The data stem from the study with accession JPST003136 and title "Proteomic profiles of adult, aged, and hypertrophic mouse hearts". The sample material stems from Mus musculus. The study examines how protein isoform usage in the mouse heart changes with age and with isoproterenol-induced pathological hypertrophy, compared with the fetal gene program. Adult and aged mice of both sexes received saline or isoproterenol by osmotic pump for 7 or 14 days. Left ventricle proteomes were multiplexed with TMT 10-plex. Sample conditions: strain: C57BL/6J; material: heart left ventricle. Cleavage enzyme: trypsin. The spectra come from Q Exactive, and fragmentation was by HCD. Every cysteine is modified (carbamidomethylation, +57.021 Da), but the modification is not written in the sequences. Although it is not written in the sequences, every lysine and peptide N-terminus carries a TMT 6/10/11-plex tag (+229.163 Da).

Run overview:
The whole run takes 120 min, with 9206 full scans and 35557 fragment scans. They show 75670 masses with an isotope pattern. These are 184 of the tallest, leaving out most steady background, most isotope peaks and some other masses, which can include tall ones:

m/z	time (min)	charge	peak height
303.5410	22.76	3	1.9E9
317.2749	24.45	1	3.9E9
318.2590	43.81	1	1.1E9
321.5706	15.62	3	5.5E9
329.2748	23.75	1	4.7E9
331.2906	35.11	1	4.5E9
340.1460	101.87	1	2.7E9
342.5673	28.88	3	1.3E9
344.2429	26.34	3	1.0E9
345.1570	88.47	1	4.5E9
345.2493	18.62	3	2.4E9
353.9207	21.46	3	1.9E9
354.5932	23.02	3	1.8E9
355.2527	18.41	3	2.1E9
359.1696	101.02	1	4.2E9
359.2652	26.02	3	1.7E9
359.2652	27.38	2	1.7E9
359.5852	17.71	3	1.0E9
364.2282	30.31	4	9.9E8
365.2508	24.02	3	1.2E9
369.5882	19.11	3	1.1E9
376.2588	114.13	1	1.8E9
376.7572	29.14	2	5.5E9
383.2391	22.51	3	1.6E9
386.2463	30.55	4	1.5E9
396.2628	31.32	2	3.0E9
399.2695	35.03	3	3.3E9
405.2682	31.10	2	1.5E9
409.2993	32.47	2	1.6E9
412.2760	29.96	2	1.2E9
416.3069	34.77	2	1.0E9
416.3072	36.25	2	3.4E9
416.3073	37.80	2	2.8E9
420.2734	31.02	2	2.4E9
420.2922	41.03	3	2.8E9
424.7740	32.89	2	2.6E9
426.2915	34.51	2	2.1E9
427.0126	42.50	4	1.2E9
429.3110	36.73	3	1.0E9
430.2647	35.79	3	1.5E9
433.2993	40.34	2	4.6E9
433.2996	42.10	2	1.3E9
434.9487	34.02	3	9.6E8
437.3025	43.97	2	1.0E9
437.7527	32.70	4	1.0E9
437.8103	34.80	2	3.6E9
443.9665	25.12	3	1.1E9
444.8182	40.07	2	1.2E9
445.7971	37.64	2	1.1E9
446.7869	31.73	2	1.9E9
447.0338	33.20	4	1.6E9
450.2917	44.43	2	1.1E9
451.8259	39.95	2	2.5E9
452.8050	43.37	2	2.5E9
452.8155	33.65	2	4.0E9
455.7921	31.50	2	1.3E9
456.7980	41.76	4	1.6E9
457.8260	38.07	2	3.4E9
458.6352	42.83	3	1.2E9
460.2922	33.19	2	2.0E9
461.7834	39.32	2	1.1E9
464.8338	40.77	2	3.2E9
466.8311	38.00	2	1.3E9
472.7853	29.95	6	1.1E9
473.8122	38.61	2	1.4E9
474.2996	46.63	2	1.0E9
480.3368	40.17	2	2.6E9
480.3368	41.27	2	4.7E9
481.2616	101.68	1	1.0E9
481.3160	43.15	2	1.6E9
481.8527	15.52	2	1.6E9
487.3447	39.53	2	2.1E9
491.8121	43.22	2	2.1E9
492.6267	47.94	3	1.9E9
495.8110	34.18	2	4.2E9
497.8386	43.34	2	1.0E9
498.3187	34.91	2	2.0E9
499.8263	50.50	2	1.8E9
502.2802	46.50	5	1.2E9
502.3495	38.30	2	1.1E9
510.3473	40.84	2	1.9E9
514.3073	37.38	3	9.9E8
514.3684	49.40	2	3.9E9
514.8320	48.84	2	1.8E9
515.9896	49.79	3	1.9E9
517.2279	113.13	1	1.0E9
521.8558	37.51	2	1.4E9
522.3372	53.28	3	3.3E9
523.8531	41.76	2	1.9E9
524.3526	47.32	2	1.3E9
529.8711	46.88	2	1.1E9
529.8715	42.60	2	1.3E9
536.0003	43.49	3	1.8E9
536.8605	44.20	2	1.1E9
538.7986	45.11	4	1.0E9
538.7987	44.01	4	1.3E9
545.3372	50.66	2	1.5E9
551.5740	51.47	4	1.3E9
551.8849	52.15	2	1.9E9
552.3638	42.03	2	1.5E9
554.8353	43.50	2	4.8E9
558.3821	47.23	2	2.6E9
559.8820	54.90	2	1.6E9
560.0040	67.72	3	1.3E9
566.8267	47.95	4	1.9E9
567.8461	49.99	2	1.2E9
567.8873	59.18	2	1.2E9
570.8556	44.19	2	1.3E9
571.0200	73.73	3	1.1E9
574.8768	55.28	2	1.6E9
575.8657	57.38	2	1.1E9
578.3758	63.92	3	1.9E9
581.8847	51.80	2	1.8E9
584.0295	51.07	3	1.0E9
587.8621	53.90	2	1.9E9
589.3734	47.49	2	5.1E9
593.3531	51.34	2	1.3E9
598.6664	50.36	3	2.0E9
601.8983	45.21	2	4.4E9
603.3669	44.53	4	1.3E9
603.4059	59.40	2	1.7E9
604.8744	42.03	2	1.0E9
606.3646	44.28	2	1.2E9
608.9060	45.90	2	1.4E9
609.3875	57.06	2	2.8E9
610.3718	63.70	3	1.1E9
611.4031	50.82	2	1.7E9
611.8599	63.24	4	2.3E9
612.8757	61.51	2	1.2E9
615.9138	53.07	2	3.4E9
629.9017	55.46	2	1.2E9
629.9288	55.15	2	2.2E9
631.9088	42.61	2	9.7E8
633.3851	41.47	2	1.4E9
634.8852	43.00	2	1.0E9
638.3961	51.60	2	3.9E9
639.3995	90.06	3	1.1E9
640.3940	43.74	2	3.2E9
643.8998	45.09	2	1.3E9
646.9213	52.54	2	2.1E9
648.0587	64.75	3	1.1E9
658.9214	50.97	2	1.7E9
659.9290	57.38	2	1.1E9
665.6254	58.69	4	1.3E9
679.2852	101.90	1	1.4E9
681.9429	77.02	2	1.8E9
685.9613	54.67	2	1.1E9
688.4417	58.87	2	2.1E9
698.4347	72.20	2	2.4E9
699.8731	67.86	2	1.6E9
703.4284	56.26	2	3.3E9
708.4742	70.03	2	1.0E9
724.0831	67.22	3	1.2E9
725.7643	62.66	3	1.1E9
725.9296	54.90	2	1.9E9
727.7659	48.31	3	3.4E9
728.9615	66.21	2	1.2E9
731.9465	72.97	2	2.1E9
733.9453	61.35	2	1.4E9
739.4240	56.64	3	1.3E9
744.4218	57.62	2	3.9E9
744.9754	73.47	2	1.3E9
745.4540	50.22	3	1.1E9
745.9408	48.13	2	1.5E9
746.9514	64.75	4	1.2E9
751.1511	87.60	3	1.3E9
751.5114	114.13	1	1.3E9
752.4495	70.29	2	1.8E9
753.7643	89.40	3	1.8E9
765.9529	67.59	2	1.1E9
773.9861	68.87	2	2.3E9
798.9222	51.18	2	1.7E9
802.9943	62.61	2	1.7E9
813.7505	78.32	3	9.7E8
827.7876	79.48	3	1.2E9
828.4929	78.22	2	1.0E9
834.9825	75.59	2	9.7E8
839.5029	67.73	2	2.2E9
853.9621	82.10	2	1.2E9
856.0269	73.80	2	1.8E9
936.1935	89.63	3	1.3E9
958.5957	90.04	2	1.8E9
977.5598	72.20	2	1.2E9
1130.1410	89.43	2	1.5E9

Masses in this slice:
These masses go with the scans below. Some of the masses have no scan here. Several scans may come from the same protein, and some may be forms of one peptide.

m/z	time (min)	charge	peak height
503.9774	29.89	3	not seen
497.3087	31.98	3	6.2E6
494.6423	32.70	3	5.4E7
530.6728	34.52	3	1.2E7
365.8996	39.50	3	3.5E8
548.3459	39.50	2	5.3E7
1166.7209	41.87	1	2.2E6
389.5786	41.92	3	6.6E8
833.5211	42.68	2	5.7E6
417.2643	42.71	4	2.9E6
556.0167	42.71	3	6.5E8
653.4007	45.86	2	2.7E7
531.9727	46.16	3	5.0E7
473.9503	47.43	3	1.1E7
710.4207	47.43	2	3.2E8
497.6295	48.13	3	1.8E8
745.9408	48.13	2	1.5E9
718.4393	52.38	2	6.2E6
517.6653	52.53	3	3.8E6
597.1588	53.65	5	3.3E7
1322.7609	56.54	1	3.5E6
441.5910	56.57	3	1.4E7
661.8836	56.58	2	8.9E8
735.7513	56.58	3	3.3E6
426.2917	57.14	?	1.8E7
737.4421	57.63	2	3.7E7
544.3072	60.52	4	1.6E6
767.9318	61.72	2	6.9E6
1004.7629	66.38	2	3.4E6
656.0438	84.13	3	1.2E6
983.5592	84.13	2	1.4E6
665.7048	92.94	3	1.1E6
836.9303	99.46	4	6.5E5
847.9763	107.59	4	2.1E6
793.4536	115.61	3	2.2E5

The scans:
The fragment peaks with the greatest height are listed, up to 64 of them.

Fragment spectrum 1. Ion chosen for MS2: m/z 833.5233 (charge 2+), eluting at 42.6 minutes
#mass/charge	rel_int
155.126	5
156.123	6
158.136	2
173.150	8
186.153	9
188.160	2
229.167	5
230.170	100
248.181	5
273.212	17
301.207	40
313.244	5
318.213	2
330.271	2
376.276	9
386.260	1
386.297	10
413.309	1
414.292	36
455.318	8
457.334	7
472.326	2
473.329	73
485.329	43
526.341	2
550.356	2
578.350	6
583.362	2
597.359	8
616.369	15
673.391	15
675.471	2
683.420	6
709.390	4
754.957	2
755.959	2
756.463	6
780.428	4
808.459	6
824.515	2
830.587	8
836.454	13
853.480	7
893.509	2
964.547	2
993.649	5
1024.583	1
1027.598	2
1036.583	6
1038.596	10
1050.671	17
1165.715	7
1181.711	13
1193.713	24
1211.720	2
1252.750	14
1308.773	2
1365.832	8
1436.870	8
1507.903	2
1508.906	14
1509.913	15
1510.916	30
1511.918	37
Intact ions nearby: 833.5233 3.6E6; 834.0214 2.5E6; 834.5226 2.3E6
Identified fragments:
y1	376.276
y2	473.329
y3	830.587
y4	993.649
y5	1050.671
y6	1181.711
y7	1252.750
y8	1365.832
y8++	683.420
b1	301.207
b2	414.292
b3	485.329
b4	616.369
b5	673.391
b6	836.454
b7	1193.713
b7++	597.359
y2-H2O	455.318
a1	273.212
a2	386.297
a3	457.334
a6	808.459
a7	1165.715
precursor-H2O++	824.515
GYK internal	578.350
MGYK internal	709.390
tag ion	230.170
Sequences that fit:
* ALAMGYKPK [firm]
Source protein: Trifunctional enzyme subunit beta, mitochondrial (Hadhb, Q99JY0)

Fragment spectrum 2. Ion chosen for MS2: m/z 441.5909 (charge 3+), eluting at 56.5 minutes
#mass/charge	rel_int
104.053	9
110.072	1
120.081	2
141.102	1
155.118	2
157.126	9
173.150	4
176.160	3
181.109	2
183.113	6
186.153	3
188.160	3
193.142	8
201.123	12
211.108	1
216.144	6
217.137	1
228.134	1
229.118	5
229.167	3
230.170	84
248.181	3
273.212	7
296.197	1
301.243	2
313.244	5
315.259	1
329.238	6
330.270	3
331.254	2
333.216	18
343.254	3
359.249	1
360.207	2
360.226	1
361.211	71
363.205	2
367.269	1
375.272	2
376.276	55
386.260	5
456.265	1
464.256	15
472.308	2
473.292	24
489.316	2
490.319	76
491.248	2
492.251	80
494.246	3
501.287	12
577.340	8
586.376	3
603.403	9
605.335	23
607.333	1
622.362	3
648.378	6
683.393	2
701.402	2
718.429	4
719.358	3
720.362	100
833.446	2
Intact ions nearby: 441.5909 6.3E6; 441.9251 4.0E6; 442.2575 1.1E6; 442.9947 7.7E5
Identified fragments:
y1	376.276
y2	490.319
y3	603.403
y4	718.429
b1	361.211
b2	492.251
b3	605.335
b4	720.362
b5	833.446
y1-NH3	359.249
y2-H2O	472.308
y2-NH3	473.292
y3-NH3	586.376
y4-NH3	701.402
a1	333.216
a2	464.256
a3	577.340
LD-CO internal	201.123
LN internal	228.134
LD internal	229.118
immonium M	104.053
tag ion	230.170
Sequences that fit:
* MMLDLNK [firm]
Source protein: Trifunctional enzyme subunit beta, mitochondrial (Hadhb, Q99JY0)

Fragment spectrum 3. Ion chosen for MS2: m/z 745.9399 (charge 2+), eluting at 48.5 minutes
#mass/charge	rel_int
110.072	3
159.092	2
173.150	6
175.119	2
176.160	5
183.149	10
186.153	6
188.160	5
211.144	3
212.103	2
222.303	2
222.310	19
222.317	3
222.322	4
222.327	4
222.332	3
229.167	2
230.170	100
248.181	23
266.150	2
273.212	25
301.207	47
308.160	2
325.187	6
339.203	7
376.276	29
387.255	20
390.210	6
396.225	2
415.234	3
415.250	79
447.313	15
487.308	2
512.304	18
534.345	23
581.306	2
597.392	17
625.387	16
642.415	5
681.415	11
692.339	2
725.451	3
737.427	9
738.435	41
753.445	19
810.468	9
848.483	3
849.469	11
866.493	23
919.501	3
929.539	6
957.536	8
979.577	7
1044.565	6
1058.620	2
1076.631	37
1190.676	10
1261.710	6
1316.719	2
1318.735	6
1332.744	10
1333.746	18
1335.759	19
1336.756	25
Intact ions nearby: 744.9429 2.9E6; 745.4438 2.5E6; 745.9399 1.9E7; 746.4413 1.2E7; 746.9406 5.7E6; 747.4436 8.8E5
Identified fragments:
y1	376.276
y2	447.313
y3	534.345
y4	681.415
y5	738.435
y6	866.493
y7	979.577
y8	1076.631
y9	1190.676
b1	301.207
b2	415.250
b3	512.304
b4	625.387
b5	753.445
b6	810.468
b7	957.536
b8	1044.565
y6-H2O	848.483
y6-NH3	849.469
y8-H2O	1058.620
a1	273.212
a2	387.255
a4	597.392
a5	725.451
a7	929.539
precursor-NH3++	737.427
PI-CO internal	183.149
PI internal	211.144
NP internal	212.103
NPI internal	325.187
PIQ internal	339.203
PIQG internal	396.225
tag ion	230.170
Sequences that fit:
* ANPIQGFSAK [firm]
Source protein: Cytochrome c oxidase subunit 4 isoform 1, mitochondrial (Cox4i1, P19783)

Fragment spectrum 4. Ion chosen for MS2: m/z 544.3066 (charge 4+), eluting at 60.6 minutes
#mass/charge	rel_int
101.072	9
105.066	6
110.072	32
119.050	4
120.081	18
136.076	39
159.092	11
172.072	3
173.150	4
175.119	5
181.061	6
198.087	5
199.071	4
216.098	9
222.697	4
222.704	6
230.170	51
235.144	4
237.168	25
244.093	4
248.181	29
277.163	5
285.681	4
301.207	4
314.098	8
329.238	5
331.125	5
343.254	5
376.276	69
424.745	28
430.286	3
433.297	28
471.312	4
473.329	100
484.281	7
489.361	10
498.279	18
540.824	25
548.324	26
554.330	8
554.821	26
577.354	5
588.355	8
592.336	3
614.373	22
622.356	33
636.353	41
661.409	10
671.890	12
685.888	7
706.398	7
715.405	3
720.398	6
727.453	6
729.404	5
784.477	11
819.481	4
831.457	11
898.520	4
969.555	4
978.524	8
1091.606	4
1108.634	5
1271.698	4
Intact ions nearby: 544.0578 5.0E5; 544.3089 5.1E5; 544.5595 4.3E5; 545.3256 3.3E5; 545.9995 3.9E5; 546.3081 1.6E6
Identified fragments:
y1	376.276
y2	473.329
y2++	237.168
y3	588.355
b1	301.207
b3	577.354
b5++	424.745
b6++	498.279
b7	1108.634
b7++	554.821
b8	1271.698
b8++	636.353
b9++	685.888
b10++	729.404
b5-NH3	831.457
b6-NH3	978.524
b7-NH3	1091.606
b10-H2O++	720.398
SQ-H2O internal	198.087
SQ internal	216.098
QD internal	244.093
SQD internal	331.125
immonium Q	101.072
immonium F	120.081
immonium Y	136.076
tag ion	230.170
Sequences that fit:
* AYLRDFIYVSQDPK as its M+1 isotope [firm]
Source protein: Trifunctional enzyme subunit beta, mitochondrial (Hadhb, Q99JY0)

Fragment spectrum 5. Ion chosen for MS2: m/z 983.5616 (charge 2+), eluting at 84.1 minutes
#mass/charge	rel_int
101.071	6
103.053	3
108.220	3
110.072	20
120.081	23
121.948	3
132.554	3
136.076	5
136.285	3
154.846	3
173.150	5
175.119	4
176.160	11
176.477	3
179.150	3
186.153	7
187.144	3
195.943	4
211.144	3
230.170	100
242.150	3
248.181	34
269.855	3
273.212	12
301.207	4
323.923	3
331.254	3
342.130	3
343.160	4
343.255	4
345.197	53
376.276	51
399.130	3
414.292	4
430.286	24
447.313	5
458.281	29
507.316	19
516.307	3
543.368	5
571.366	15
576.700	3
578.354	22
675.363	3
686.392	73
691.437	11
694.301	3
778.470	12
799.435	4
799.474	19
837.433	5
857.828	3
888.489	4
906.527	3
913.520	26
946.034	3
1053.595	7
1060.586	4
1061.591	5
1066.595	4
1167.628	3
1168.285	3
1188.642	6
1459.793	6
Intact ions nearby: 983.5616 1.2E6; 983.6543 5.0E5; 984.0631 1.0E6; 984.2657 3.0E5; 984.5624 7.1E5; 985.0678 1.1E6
Identified fragments:
y1	376.276
y2	507.316
y3	578.354
y4	691.437
y5	778.470
y6	906.527
y7	1053.595
y8	1167.628
b1	345.197
b2	458.281
b3	571.366
b4	686.392
b5	799.474
b6	913.520
b7	1060.586
b8	1188.642
b11	1459.793
a2	430.286
a3	543.368
DLN internal	343.160
immonium Q	101.071
immonium F	120.081
tag ion	230.170
Sequences that fit:
* DLLDLNFQSLAMK [firm]
Source protein: RelA-associated inhibitor (Ppp1r13l, Q5I1X5)

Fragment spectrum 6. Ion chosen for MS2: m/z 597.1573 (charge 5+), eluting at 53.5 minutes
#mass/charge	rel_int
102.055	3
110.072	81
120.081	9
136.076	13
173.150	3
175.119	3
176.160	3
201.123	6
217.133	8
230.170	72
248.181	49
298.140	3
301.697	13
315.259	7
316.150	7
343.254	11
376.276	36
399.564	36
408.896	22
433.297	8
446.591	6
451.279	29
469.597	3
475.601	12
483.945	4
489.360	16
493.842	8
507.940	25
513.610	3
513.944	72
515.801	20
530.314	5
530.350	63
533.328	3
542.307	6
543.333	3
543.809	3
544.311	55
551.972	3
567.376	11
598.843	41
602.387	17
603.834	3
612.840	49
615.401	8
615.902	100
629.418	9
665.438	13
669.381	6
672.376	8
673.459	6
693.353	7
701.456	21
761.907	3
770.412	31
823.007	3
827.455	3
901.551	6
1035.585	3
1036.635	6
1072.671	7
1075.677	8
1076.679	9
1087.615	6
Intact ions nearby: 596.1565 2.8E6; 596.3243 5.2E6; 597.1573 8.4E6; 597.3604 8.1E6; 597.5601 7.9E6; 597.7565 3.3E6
Identified fragments:
y1	376.276
y2	433.297
y3	530.350
y4	629.418
y5++	493.842
y6++	567.376
y7++	615.902
y8++	665.438
y11++	823.007
b4	901.551
b4++	451.279
b5++	515.801
b6	1087.615
b6++	544.311
b7++	612.840
b7+++	408.896
b8++	669.381
b8+++	446.591
b9+++	475.601
b10++	770.412
b10+++	513.944
b7-H2O++	603.834
LS internal	201.123
LSD-H2O internal	298.140
LSD internal	316.150
PFK internal	602.387
VPFK internal	701.456
immonium E	102.055
immonium H	110.072
immonium F	120.081
tag ion	230.170
Sequences that fit:
* KAQDEGHLSDIVPFKVPGK [firm]
Source protein: Trifunctional enzyme subunit beta, mitochondrial (Hadhb, Q99JY0)

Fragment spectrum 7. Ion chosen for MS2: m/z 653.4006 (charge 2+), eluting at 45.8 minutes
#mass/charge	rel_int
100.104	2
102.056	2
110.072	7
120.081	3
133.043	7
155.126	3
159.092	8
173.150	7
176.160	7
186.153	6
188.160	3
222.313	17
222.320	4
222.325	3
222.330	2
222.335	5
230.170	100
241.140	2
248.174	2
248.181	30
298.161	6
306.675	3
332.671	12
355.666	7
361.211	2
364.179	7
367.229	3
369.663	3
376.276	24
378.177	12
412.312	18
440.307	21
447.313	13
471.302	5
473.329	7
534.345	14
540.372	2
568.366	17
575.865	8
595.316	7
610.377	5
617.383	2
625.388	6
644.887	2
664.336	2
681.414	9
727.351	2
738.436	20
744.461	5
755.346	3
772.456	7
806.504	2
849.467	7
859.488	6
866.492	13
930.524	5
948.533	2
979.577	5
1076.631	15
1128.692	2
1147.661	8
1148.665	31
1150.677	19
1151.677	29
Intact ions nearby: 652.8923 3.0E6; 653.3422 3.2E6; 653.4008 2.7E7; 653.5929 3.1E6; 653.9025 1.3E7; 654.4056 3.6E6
Compared with scan 3, this peptide measures about 185.08 Da lighter. Recurring here: that scan's y1, y2, y3, y4, y5, y6 and y7. Moved by the same mass: that scan's b4 to 440.307 (b2 here), b5 to 568.366 (b3 here), b6 to 625.388 (b4 here), b7 to 772.456 (b5 here), b8 to 859.488 (b6 here).
Identified fragments:
y1	376.276
y2	447.313
y3	534.345
y4	681.414
y5	738.436
y6	866.492
y7	979.577
b2	440.307
b3	568.366
b4	625.388
b5	772.456
b6	859.488
b7	930.524
y5-NH3++	361.211
y6-NH3	849.467
a2	412.312
a3	540.372
a5	744.461
precursor-NH3++	644.887
immonium F	120.081
tag ion	230.170
Sequences that fit:
* PIQGFSAK [firm]
Source protein: Cytochrome c oxidase subunit 4 isoform 1, mitochondrial (Cox4i1, P19783)

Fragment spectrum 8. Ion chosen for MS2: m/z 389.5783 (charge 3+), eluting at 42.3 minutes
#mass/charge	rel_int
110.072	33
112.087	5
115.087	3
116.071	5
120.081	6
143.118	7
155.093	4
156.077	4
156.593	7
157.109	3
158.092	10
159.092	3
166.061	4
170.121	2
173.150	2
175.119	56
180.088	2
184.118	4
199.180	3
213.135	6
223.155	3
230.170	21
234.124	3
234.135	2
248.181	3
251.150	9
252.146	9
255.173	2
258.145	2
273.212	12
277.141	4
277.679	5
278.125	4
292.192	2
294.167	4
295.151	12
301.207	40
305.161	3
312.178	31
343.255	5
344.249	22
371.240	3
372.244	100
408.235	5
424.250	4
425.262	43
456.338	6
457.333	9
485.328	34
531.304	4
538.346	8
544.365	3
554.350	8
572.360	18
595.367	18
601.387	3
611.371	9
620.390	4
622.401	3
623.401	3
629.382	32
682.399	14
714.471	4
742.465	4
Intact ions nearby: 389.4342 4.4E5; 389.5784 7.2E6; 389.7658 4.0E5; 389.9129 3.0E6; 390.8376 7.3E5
Identified fragments:
y1	175.119
y2	312.178
y2++	156.593
y3	425.262
y3++	213.135
y4	538.346
y5	595.367
y6	682.399
b1	301.207
b2	372.244
b3	485.328
b4	572.360
b5	629.382
b6	742.465
y1-H2O	157.109
y1-NH3	158.092
y2-H2O	294.167
y2-NH3	295.151
y3-NH3	408.235
b4-H2O	554.350
b5-H2O	611.371
a1	273.212
a2	344.249
a3	457.333
a4	544.365
a5	601.387
a6	714.471
LH-CO internal	223.155
LH internal	251.150
LSG internal	258.145
immonium H	110.072
immonium R-NH3	112.087
tag ion	230.170
Sequences that fit:
* AALSGLLHR [firm]
Source protein: Trifunctional enzyme subunit beta, mitochondrial (Hadhb, Q99JY0)

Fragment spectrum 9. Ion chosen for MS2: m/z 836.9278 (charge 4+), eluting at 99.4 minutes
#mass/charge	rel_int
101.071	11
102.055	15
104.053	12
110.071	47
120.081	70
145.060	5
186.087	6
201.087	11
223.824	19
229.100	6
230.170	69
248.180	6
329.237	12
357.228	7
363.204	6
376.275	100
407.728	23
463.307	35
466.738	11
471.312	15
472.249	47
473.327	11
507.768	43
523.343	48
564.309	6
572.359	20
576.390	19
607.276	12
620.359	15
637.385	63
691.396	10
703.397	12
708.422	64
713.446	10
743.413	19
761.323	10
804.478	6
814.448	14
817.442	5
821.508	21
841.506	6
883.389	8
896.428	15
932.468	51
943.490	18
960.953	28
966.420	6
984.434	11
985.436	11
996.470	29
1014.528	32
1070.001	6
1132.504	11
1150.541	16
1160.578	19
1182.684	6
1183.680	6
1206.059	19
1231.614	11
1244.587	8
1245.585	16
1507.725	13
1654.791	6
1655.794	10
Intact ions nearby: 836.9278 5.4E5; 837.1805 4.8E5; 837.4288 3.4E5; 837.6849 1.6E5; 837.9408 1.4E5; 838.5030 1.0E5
Identified fragments:
y1	376.275
y2	523.343
y3	637.385
y4	708.422
y5	821.508
y13+++	564.309
b3	471.312
b4	572.359
b5	703.397
b6	817.442
b7	932.468
b9	1160.578
b10	1231.614
b12	1507.725
b13	1654.791
b14++	896.428
b15++	960.953
b16++	996.470
b17++	1070.001
b20++	1206.059
y3-NH3	620.359
y4-NH3	691.396
y5-NH3	804.478
SG internal	145.060
GQ internal	186.087
EA internal	201.087
immonium Q	101.071
immonium E	102.055
immonium M	104.053
immonium H	110.071
immonium F	120.081
tag ion	230.170
b13 isotope	1655.794
Sequences that fit:
* AGLTMNDIDAFEFHEAFSGQILANFK [firm]
Source protein: Trifunctional enzyme subunit beta, mitochondrial (Hadhb, Q99JY0)

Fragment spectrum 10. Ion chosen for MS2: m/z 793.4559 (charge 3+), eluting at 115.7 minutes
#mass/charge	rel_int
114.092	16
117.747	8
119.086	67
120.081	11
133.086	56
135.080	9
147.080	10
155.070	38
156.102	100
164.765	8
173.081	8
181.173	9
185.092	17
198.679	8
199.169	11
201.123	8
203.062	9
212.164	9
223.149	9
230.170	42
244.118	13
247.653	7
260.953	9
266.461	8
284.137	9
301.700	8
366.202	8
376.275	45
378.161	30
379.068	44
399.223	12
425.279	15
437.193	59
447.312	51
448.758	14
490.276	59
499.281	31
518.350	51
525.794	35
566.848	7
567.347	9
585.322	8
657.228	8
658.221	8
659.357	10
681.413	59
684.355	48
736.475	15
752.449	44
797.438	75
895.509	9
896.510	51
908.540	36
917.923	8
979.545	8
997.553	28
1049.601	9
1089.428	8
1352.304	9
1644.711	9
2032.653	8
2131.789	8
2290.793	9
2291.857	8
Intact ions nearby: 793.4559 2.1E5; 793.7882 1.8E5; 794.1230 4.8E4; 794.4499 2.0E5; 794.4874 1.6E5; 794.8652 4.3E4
Identified fragments:
y1	376.275
y2	447.312
y3	518.350
y4	681.413
y5	752.449
y7	908.540
b4	684.355
b5	797.438
b6	896.510
b7	997.553
b7-H2O	979.545
immonium F	120.081
tag ion	230.170
Sequences that fit:
* GFSYLVTATTTVGVAYAAK [good]
Source protein: Cytochrome b-c1 complex subunit Rieske, mitochondrial (Uqcrfs1, Q9CR68)

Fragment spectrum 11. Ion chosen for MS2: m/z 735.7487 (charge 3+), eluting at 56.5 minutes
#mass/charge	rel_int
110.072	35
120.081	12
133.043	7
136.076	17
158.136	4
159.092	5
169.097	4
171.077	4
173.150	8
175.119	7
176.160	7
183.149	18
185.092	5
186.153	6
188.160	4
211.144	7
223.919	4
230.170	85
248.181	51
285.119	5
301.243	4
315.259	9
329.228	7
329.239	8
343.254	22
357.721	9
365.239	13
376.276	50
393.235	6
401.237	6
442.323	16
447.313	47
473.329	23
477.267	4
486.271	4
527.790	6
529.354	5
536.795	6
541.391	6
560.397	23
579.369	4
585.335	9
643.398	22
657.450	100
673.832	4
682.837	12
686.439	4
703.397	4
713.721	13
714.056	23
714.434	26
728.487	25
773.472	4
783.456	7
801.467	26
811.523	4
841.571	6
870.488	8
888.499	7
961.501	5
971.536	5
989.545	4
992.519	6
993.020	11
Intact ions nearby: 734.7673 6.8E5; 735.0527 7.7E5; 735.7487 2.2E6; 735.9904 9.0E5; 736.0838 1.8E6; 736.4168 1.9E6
Identified fragments:
y1	376.276
y2	447.313
y3	560.397
y4	657.450
y4++	329.228
immonium Y	136.076
tag ion	230.170
Sequences that fit:
* SNRPVSADGNYRPLAK as its M+2 isotope [tentative]
Source protein: Pericentriolar material 1 protein (Pcm1, Q9R0L6), if the peptide is right

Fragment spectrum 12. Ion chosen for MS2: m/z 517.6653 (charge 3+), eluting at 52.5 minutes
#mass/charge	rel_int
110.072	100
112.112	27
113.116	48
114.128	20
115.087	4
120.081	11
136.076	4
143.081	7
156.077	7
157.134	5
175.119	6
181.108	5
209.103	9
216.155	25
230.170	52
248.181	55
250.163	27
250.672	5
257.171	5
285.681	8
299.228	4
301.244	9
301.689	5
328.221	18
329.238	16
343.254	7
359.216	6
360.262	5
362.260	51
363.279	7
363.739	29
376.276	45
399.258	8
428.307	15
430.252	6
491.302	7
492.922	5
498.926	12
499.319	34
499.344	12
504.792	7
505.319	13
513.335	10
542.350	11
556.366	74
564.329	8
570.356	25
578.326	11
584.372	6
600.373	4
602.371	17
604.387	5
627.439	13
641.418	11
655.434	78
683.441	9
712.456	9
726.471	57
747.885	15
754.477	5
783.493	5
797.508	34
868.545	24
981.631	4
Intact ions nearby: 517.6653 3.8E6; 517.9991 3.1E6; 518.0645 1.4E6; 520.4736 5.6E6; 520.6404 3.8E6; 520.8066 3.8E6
Identified fragments: none
Sequences that fit: no peptide assigned

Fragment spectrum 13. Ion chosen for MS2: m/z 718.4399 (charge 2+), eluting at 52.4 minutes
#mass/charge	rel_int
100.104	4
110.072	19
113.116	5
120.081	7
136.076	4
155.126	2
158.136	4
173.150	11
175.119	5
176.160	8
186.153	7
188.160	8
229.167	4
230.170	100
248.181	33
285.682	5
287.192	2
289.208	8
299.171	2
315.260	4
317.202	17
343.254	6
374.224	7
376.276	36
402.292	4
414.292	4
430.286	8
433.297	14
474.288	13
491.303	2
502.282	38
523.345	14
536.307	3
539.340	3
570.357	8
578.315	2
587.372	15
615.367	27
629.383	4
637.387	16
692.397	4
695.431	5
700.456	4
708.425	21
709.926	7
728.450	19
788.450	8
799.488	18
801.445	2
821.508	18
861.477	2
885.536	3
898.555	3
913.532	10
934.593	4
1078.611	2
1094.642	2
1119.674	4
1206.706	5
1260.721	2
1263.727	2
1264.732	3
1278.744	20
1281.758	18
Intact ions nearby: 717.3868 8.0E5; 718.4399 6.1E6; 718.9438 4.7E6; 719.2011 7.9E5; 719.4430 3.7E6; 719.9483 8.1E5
Relative to scan 9, this peptide measures about 1908.82 Da lighter. Recurring here: that scan's y1, y2, y3, y4 and y5.
Identified fragments:
y1	376.276
y2	523.345
y3	637.387
y4	708.425
y5	821.508
y6	934.593
y8	1119.674
b1	317.202
b2	374.224
b3	502.282
b4	615.367
b5	728.450
b6	799.488
b7	913.532
a1	289.208
a3	474.288
a4	587.372
a5	700.456
a7	885.536
precursor-NH3++	709.926
GQI internal	299.171
immonium F	120.081
tag ion	230.170
Sequences that fit:
* SGQILANFK [firm]
Source protein: Trifunctional enzyme subunit beta, mitochondrial (Hadhb, Q99JY0)

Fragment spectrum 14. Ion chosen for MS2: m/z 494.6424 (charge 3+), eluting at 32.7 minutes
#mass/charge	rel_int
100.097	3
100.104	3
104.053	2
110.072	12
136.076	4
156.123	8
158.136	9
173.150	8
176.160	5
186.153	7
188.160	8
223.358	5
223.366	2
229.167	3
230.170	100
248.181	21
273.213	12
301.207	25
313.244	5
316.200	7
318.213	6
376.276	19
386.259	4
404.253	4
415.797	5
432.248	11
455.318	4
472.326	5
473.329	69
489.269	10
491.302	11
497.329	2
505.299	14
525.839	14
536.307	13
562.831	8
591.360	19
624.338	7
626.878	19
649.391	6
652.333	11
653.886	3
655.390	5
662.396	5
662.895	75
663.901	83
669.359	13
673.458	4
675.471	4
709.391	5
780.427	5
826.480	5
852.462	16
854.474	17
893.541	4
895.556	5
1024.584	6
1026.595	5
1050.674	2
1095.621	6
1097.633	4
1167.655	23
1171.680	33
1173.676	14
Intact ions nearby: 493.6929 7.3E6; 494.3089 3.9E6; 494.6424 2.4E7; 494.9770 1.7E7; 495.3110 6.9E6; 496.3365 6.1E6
Compared with scan 1, the neutral mass is about 184.13 Da lighter. Shared peaks include scan 1's b1, y1, y2 and y5. Shifted by that mass, divided by the ion's charge: that scan's b4 to 432.248 (b2 here), b5 to 489.269 (b3 here), b6 to 652.333 (b4 here), b7++ to 505.299 (b5++ here), y8++ to 591.360 (y6++ here).
Identified fragments:
y1	376.276
y2	473.329
y3++	415.797
y4++	497.329
y5	1050.674
y5++	525.839
y6++	591.360
b1	301.207
b2	432.248
b3	489.269
b4	652.333
b5++	505.299
y2-H2O	455.318
a1	273.213
a2	404.253
a4	624.338
MGYK internal	709.391
immonium M	104.053
immonium Y	136.076
tag ion	230.170
Sequences that fit:
* AMGYKPK [firm]
Source protein: Trifunctional enzyme subunit beta, mitochondrial (Hadhb, Q99JY0)

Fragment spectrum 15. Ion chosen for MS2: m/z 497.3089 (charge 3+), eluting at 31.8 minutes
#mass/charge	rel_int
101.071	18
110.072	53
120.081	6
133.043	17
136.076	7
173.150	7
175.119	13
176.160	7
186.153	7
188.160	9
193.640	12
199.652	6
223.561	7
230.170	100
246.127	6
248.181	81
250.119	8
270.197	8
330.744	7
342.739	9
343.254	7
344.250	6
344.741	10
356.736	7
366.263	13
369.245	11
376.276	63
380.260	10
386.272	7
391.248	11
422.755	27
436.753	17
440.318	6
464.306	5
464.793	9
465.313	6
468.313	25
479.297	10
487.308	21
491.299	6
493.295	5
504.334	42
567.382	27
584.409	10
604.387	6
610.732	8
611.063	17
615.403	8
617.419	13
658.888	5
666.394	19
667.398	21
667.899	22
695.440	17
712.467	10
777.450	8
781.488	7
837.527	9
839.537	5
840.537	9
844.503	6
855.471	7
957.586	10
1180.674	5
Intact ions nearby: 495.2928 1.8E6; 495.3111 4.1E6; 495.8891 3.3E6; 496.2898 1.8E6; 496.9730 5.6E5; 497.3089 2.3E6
Identified fragments:
y1	376.276
y2	504.334
y3	617.419
y4	777.450
b1	386.272
b1++	193.640
b3	584.409
b4	712.467
b4++	356.736
b5++	436.753
b6++	493.295
y2-NH3	487.308
b2-NH3	468.313
b3-NH3	567.382
b4-NH3	695.440
b5-NH3	855.471
precursor-NH3+++	491.299
immonium Q	101.071
immonium C(cam)	133.043
tag ion	230.170
Sequences that fit:
* RVVQCLQK as its M+1 isotope [firm]
Source protein: AFG1-like ATPase (Afg1l, Q3V384)

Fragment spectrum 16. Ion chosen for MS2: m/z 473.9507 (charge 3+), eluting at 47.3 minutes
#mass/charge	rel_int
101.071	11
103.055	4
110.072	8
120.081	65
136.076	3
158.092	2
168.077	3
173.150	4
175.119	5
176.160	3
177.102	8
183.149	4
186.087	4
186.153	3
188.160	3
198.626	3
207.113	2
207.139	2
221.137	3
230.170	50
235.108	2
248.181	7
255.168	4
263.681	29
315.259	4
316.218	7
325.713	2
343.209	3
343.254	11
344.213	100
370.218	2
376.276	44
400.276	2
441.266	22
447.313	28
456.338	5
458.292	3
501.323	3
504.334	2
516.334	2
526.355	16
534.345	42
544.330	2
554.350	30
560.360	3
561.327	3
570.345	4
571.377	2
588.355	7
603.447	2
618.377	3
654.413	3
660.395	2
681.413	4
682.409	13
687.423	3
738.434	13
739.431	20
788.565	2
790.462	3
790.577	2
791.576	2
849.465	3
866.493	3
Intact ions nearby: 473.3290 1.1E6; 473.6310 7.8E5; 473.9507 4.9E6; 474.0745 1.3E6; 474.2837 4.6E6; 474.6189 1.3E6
Compared with scan 3, the neutral mass is about 71.03 Da lighter. Recurring here: scan 3's y1, y2, y3, y4, y5 and y6. Moved by the same mass: scan 3's b2 to 344.213 (b1 here), b3 to 441.266 (b2 here), b4 to 554.350 (b3 here), b5 to 682.409 (b4 here), b6 to 739.431 (b5 here).
Identified fragments:
y1	376.276
y2	447.313
y3	534.345
y4	681.413
y5	738.434
y6	866.493
b1	344.213
b2	441.266
b3	554.350
b4	682.409
b5	739.431
y3-H2O	516.334
y6-NH3	849.465
a1	316.218
a3	526.355
a4	654.413
QG-CO internal	158.092
QG internal	186.087
FS-CO internal	207.113
FS internal	235.108
immonium Q	101.071
immonium F	120.081
tag ion	230.170
Sequences that fit:
* NPIQGFSAK [firm]
Source protein: Cytochrome c oxidase subunit 4 isoform 1, mitochondrial (Cox4i1, P19783)

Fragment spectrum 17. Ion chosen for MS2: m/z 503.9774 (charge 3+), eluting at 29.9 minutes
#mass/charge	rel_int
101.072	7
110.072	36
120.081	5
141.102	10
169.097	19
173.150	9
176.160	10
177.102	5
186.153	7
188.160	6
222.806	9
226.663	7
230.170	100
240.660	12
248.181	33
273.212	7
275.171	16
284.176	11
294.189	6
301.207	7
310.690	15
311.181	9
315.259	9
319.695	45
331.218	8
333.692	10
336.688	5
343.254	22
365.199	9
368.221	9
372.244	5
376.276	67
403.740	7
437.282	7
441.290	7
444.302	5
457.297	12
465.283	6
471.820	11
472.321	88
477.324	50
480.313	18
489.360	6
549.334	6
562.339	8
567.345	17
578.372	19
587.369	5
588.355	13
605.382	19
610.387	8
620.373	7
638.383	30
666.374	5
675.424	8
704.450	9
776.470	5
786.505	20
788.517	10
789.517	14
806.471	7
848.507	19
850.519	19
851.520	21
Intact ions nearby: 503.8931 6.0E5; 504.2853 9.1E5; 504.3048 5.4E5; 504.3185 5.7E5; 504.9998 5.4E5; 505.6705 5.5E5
Identified fragments:
y1	376.276
y2	477.324
y3	605.382
y4	704.450
b1	343.254
b2	480.313
b2++	240.660
b3	567.345
b3++	284.176
b4	638.383
b4++	319.695
b5++	368.221
b6	806.471
b6++	403.740
y3-H2O	587.369
y3-NH3	588.355
y3-H2O++	294.189
b3-H2O	549.334
b3-H2O++	275.171
b4-H2O	620.373
b4-H2O++	310.690
a1	315.259
a4	610.387
AP-CO internal	141.102
AP internal	169.097
immonium Q	101.072
immonium H	110.072
tag ion	230.170
Sequences that fit:
* LHSAPAVQTK [firm]
Source protein: Trifunctional enzyme subunit beta, mitochondrial (Hadhb, Q99JY0)

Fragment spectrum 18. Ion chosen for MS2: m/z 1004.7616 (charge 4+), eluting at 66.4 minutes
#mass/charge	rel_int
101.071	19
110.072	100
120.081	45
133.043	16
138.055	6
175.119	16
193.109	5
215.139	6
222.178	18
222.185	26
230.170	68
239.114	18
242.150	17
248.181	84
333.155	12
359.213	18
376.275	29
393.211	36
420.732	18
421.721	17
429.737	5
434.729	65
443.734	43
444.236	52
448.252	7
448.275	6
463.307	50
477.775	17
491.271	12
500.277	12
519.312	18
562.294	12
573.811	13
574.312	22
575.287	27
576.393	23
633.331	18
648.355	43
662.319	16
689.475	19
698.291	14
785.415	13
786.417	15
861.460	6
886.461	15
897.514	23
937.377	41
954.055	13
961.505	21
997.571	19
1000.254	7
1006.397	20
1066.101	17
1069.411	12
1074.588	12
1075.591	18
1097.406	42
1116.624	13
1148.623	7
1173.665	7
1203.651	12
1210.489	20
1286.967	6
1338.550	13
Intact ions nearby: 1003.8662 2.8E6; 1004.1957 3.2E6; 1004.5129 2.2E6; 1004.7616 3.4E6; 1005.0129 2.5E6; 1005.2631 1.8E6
Identified fragments: none
Sequences that fit: unknown

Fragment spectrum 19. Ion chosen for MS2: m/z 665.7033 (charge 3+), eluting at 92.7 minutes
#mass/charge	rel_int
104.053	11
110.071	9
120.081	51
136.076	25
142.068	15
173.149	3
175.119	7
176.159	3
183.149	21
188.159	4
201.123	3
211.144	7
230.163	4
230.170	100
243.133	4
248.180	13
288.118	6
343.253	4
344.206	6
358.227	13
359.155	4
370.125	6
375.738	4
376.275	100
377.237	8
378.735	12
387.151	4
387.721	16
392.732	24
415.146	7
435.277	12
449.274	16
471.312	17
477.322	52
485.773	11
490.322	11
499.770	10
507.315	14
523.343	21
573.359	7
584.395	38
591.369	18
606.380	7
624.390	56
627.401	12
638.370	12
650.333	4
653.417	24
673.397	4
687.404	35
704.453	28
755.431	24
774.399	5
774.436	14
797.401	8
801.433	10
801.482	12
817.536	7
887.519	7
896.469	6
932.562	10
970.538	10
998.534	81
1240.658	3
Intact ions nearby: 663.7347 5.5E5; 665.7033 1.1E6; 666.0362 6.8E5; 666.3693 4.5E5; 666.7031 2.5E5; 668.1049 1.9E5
Identified fragments:
y1	376.275
y2	523.343
y3	638.370
y4	801.433
b1	377.237
b2	490.322
b3	591.369
b4	704.453
b5	817.536
b6	932.562
b3-H2O	573.359
immonium F	120.081
immonium Y	136.076
tag ion	230.170
Sequences that fit:
* FITLIDN(deam)FYDFK [fair]
* FITLIDNFYDFK as its M+1 isotope [speculative]
The extra dalton could be deamidation or an isotope peak.
Source protein: AFG1-like ATPase (Afg1l, Q3V384)

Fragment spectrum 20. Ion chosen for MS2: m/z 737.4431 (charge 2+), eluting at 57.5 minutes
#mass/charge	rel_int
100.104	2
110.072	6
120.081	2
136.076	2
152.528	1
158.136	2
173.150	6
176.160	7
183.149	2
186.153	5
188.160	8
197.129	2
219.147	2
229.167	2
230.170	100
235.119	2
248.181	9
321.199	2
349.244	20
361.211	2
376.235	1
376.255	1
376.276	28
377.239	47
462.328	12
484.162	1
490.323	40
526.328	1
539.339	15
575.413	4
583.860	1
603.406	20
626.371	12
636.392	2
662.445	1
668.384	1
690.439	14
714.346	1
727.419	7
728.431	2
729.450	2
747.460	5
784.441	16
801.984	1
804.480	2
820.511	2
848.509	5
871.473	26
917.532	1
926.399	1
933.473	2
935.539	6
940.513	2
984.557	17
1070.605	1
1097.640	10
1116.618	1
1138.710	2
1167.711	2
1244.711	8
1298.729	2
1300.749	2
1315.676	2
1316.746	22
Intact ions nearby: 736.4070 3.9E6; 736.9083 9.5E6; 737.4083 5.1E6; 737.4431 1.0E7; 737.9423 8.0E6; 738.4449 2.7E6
Identified fragments:
y1	376.276
y2	539.339
y3	626.371
y4	727.419
y5	784.441
y6	871.473
y7	984.557
y8	1097.640
b1	377.239
b2	490.323
b3	603.406
b4	690.439
b5	747.460
b6	848.509
b7	935.539
b5-H2O	729.450
b7-H2O	917.532
a1	349.244
a2	462.328
a3	575.413
a4	662.445
a6	820.511
precursor-H2O++	728.431
immonium F	120.081
immonium Y	136.076
tag ion	230.170
Sequences that fit:
* FLLSGTSYK [firm]
Source protein: Trifunctional enzyme subunit beta, mitochondrial (Hadhb, Q99JY0)

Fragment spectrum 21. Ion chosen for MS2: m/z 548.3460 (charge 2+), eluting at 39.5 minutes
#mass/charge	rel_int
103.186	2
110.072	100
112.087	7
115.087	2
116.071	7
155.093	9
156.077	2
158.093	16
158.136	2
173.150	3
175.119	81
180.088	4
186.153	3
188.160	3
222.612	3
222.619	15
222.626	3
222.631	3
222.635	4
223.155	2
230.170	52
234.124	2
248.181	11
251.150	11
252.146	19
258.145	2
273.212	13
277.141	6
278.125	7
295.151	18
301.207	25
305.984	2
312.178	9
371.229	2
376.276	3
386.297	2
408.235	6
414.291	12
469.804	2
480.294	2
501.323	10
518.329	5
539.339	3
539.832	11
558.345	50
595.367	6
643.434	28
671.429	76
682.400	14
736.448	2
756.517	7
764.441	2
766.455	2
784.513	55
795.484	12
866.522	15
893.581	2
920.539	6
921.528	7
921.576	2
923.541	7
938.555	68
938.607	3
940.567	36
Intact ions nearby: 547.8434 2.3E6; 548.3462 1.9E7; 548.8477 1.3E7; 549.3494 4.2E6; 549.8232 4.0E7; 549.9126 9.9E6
Relative to scan 8, this peptide measures about 71.04 Da lighter. Shared peaks include scan 8's b1, y1, y2, y5 and y6. Shifted by that mass: scan 8's b3 to 414.291 (b2 here), b4 to 501.323 (b3 here), b5 to 558.345 (b4 here), b6 to 671.429 (b5 here).
Identified fragments:
y1	175.119
y2	312.178
y5	595.367
y6	682.400
y7	795.484
b1	301.207
b2	414.291
b3	501.323
b4	558.345
b5	671.429
b6	784.513
b7	921.576
y1-NH3	158.093
y2-NH3	295.151
y3-NH3	408.235
a1	273.212
a2	386.297
a5	643.434
a6	756.517
a7	893.581
precursor-H2O++	539.339
precursor-NH3++	539.832
LH-CO internal	223.155
LH internal	251.150
LSG internal	258.145
LSGL internal	371.229
immonium H	110.072
immonium R-NH3	112.087
tag ion	230.170
Sequences that fit:
* ALSGLLHR [firm]
Source protein: Trifunctional enzyme subunit beta, mitochondrial (Hadhb, Q99JY0)

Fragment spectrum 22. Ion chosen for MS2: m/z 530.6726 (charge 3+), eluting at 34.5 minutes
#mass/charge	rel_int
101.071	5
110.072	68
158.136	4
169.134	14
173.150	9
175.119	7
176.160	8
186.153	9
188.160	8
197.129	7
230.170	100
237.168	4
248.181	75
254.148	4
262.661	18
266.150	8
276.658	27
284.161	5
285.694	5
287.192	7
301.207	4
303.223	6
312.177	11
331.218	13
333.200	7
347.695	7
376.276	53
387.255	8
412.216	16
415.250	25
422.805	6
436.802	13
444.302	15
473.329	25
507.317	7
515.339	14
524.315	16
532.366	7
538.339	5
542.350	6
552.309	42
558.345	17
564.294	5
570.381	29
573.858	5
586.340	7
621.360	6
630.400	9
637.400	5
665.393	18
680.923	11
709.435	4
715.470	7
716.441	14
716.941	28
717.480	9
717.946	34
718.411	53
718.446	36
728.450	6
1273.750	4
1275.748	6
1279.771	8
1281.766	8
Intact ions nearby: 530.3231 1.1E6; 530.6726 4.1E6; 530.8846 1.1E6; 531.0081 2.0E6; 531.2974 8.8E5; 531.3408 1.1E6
Identified fragments:
y1	376.276
y2	507.317
y3	621.360
y4	718.411
y5++	538.339
y6++	573.858
y7++	630.400
b1	331.218
b2	444.302
b3	515.339
b4++	436.802
b6++	542.350
a1	303.223
tag ion	230.170
Sequences that fit:
* TLAKPNMK [firm]
Source protein: Trifunctional enzyme subunit beta, mitochondrial (Hadhb, Q99JY0)
Probable co-eluting peptide: GQHLPVSAPPK, 3+, precursor 530.32. Ions: b2 415.250, y2 473.329, b3 552.309, y3 570.381, b4 665.393, y5 728.450

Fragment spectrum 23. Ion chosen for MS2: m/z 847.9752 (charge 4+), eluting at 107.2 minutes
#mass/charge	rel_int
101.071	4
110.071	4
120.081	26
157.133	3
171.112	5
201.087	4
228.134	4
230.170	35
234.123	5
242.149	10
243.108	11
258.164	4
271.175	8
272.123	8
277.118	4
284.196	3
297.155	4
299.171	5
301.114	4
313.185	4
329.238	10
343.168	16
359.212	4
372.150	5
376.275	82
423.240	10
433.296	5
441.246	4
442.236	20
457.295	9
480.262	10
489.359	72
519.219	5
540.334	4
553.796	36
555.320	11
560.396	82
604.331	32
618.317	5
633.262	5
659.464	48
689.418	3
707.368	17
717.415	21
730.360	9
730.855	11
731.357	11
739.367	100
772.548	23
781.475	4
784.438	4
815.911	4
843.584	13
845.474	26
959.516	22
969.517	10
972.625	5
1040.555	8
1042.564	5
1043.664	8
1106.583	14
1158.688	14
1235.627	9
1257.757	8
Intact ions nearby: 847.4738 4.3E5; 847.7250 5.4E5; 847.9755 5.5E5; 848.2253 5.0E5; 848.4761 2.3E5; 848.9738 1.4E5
Identified fragments: none
Sequences that fit: unassigned

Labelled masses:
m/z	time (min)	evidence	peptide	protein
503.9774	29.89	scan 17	LHSAPAVQTK	Hadhb
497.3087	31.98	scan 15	RVVQCLQK as its M+1 isotope	Afg1l
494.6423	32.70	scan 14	AMGYKPK	Hadhb
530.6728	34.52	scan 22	TLAKPNMK	Hadhb
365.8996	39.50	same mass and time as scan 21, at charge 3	ALSGLLHR	Hadhb
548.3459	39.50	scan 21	ALSGLLHR	Hadhb
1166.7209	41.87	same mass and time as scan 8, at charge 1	AALSGLLHR	Hadhb
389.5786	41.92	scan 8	AALSGLLHR	Hadhb
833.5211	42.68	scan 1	ALAMGYKPK	Hadhb
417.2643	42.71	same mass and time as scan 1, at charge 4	ALAMGYKPK	Hadhb
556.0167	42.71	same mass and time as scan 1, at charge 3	ALAMGYKPK	Hadhb
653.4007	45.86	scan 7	PIQGFSAK	Cox4i1
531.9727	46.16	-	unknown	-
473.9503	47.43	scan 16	NPIQGFSAK	Cox4i1
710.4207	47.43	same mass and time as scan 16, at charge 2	NPIQGFSAK	Cox4i1
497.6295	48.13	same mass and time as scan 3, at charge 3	ANPIQGFSAK	Cox4i1
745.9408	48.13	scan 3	ANPIQGFSAK	Cox4i1
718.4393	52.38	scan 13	SGQILANFK	Hadhb
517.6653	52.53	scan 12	unknown	-
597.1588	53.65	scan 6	KAQDEGHLSDIVPFKVPGK	Hadhb
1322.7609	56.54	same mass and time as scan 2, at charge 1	MMLDLNK	Hadhb
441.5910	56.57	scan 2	MMLDLNK	Hadhb
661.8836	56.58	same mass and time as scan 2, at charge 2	MMLDLNK	Hadhb
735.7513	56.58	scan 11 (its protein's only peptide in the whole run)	SNRPVSADGNYRPLAK as its M+2 isotope (uncertain)	Pcm1, if the peptide is right (rests on one peptide)
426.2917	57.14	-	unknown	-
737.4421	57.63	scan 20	FLLSGTSYK	Hadhb
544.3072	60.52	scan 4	AYLRDFIYVSQDPK as its M+1 isotope	Hadhb
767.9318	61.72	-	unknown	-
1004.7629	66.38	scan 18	unknown	-
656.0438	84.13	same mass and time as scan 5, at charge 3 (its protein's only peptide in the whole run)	DLLDLNFQSLAMK	Ppp1r13l (rests on one peptide)
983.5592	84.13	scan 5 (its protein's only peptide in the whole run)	DLLDLNFQSLAMK	Ppp1r13l (rests on one peptide)
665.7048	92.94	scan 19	FITLIDN(deam)FYDFK (uncertain)	Afg1l
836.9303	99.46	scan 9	AGLTMNDIDAFEFHEAFSGQILANFK	Hadhb
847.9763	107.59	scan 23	unknown	-
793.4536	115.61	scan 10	GFSYLVTATTTVGVAYAAK	Uqcrfs1

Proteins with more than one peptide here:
- Scans 1, 2, 4, 6, 8, 9, 13, 14, 17, 20, 21 and 22: 12 peptides of Trifunctional enzyme subunit beta, mitochondrial (Hadhb, Q99JY0). These scans cover residues 33-42, 46-53, 65-73, 83-91, 183-189, 255-273, 327-349 and 367-392 of its 475 residues.
- Scans 3, 7 and 16: 3 peptides of Cytochrome c oxidase subunit 4 isoform 1, mitochondrial (Cox4i1, P19783). These scans cover residues 150-159 of its 169 residues.
- Scans 15 and 19: 2 peptides of AFG1-like ATPase (Afg1l, Q3V384). These scans cover residues 96-103 and 390-401 of its 480 residues.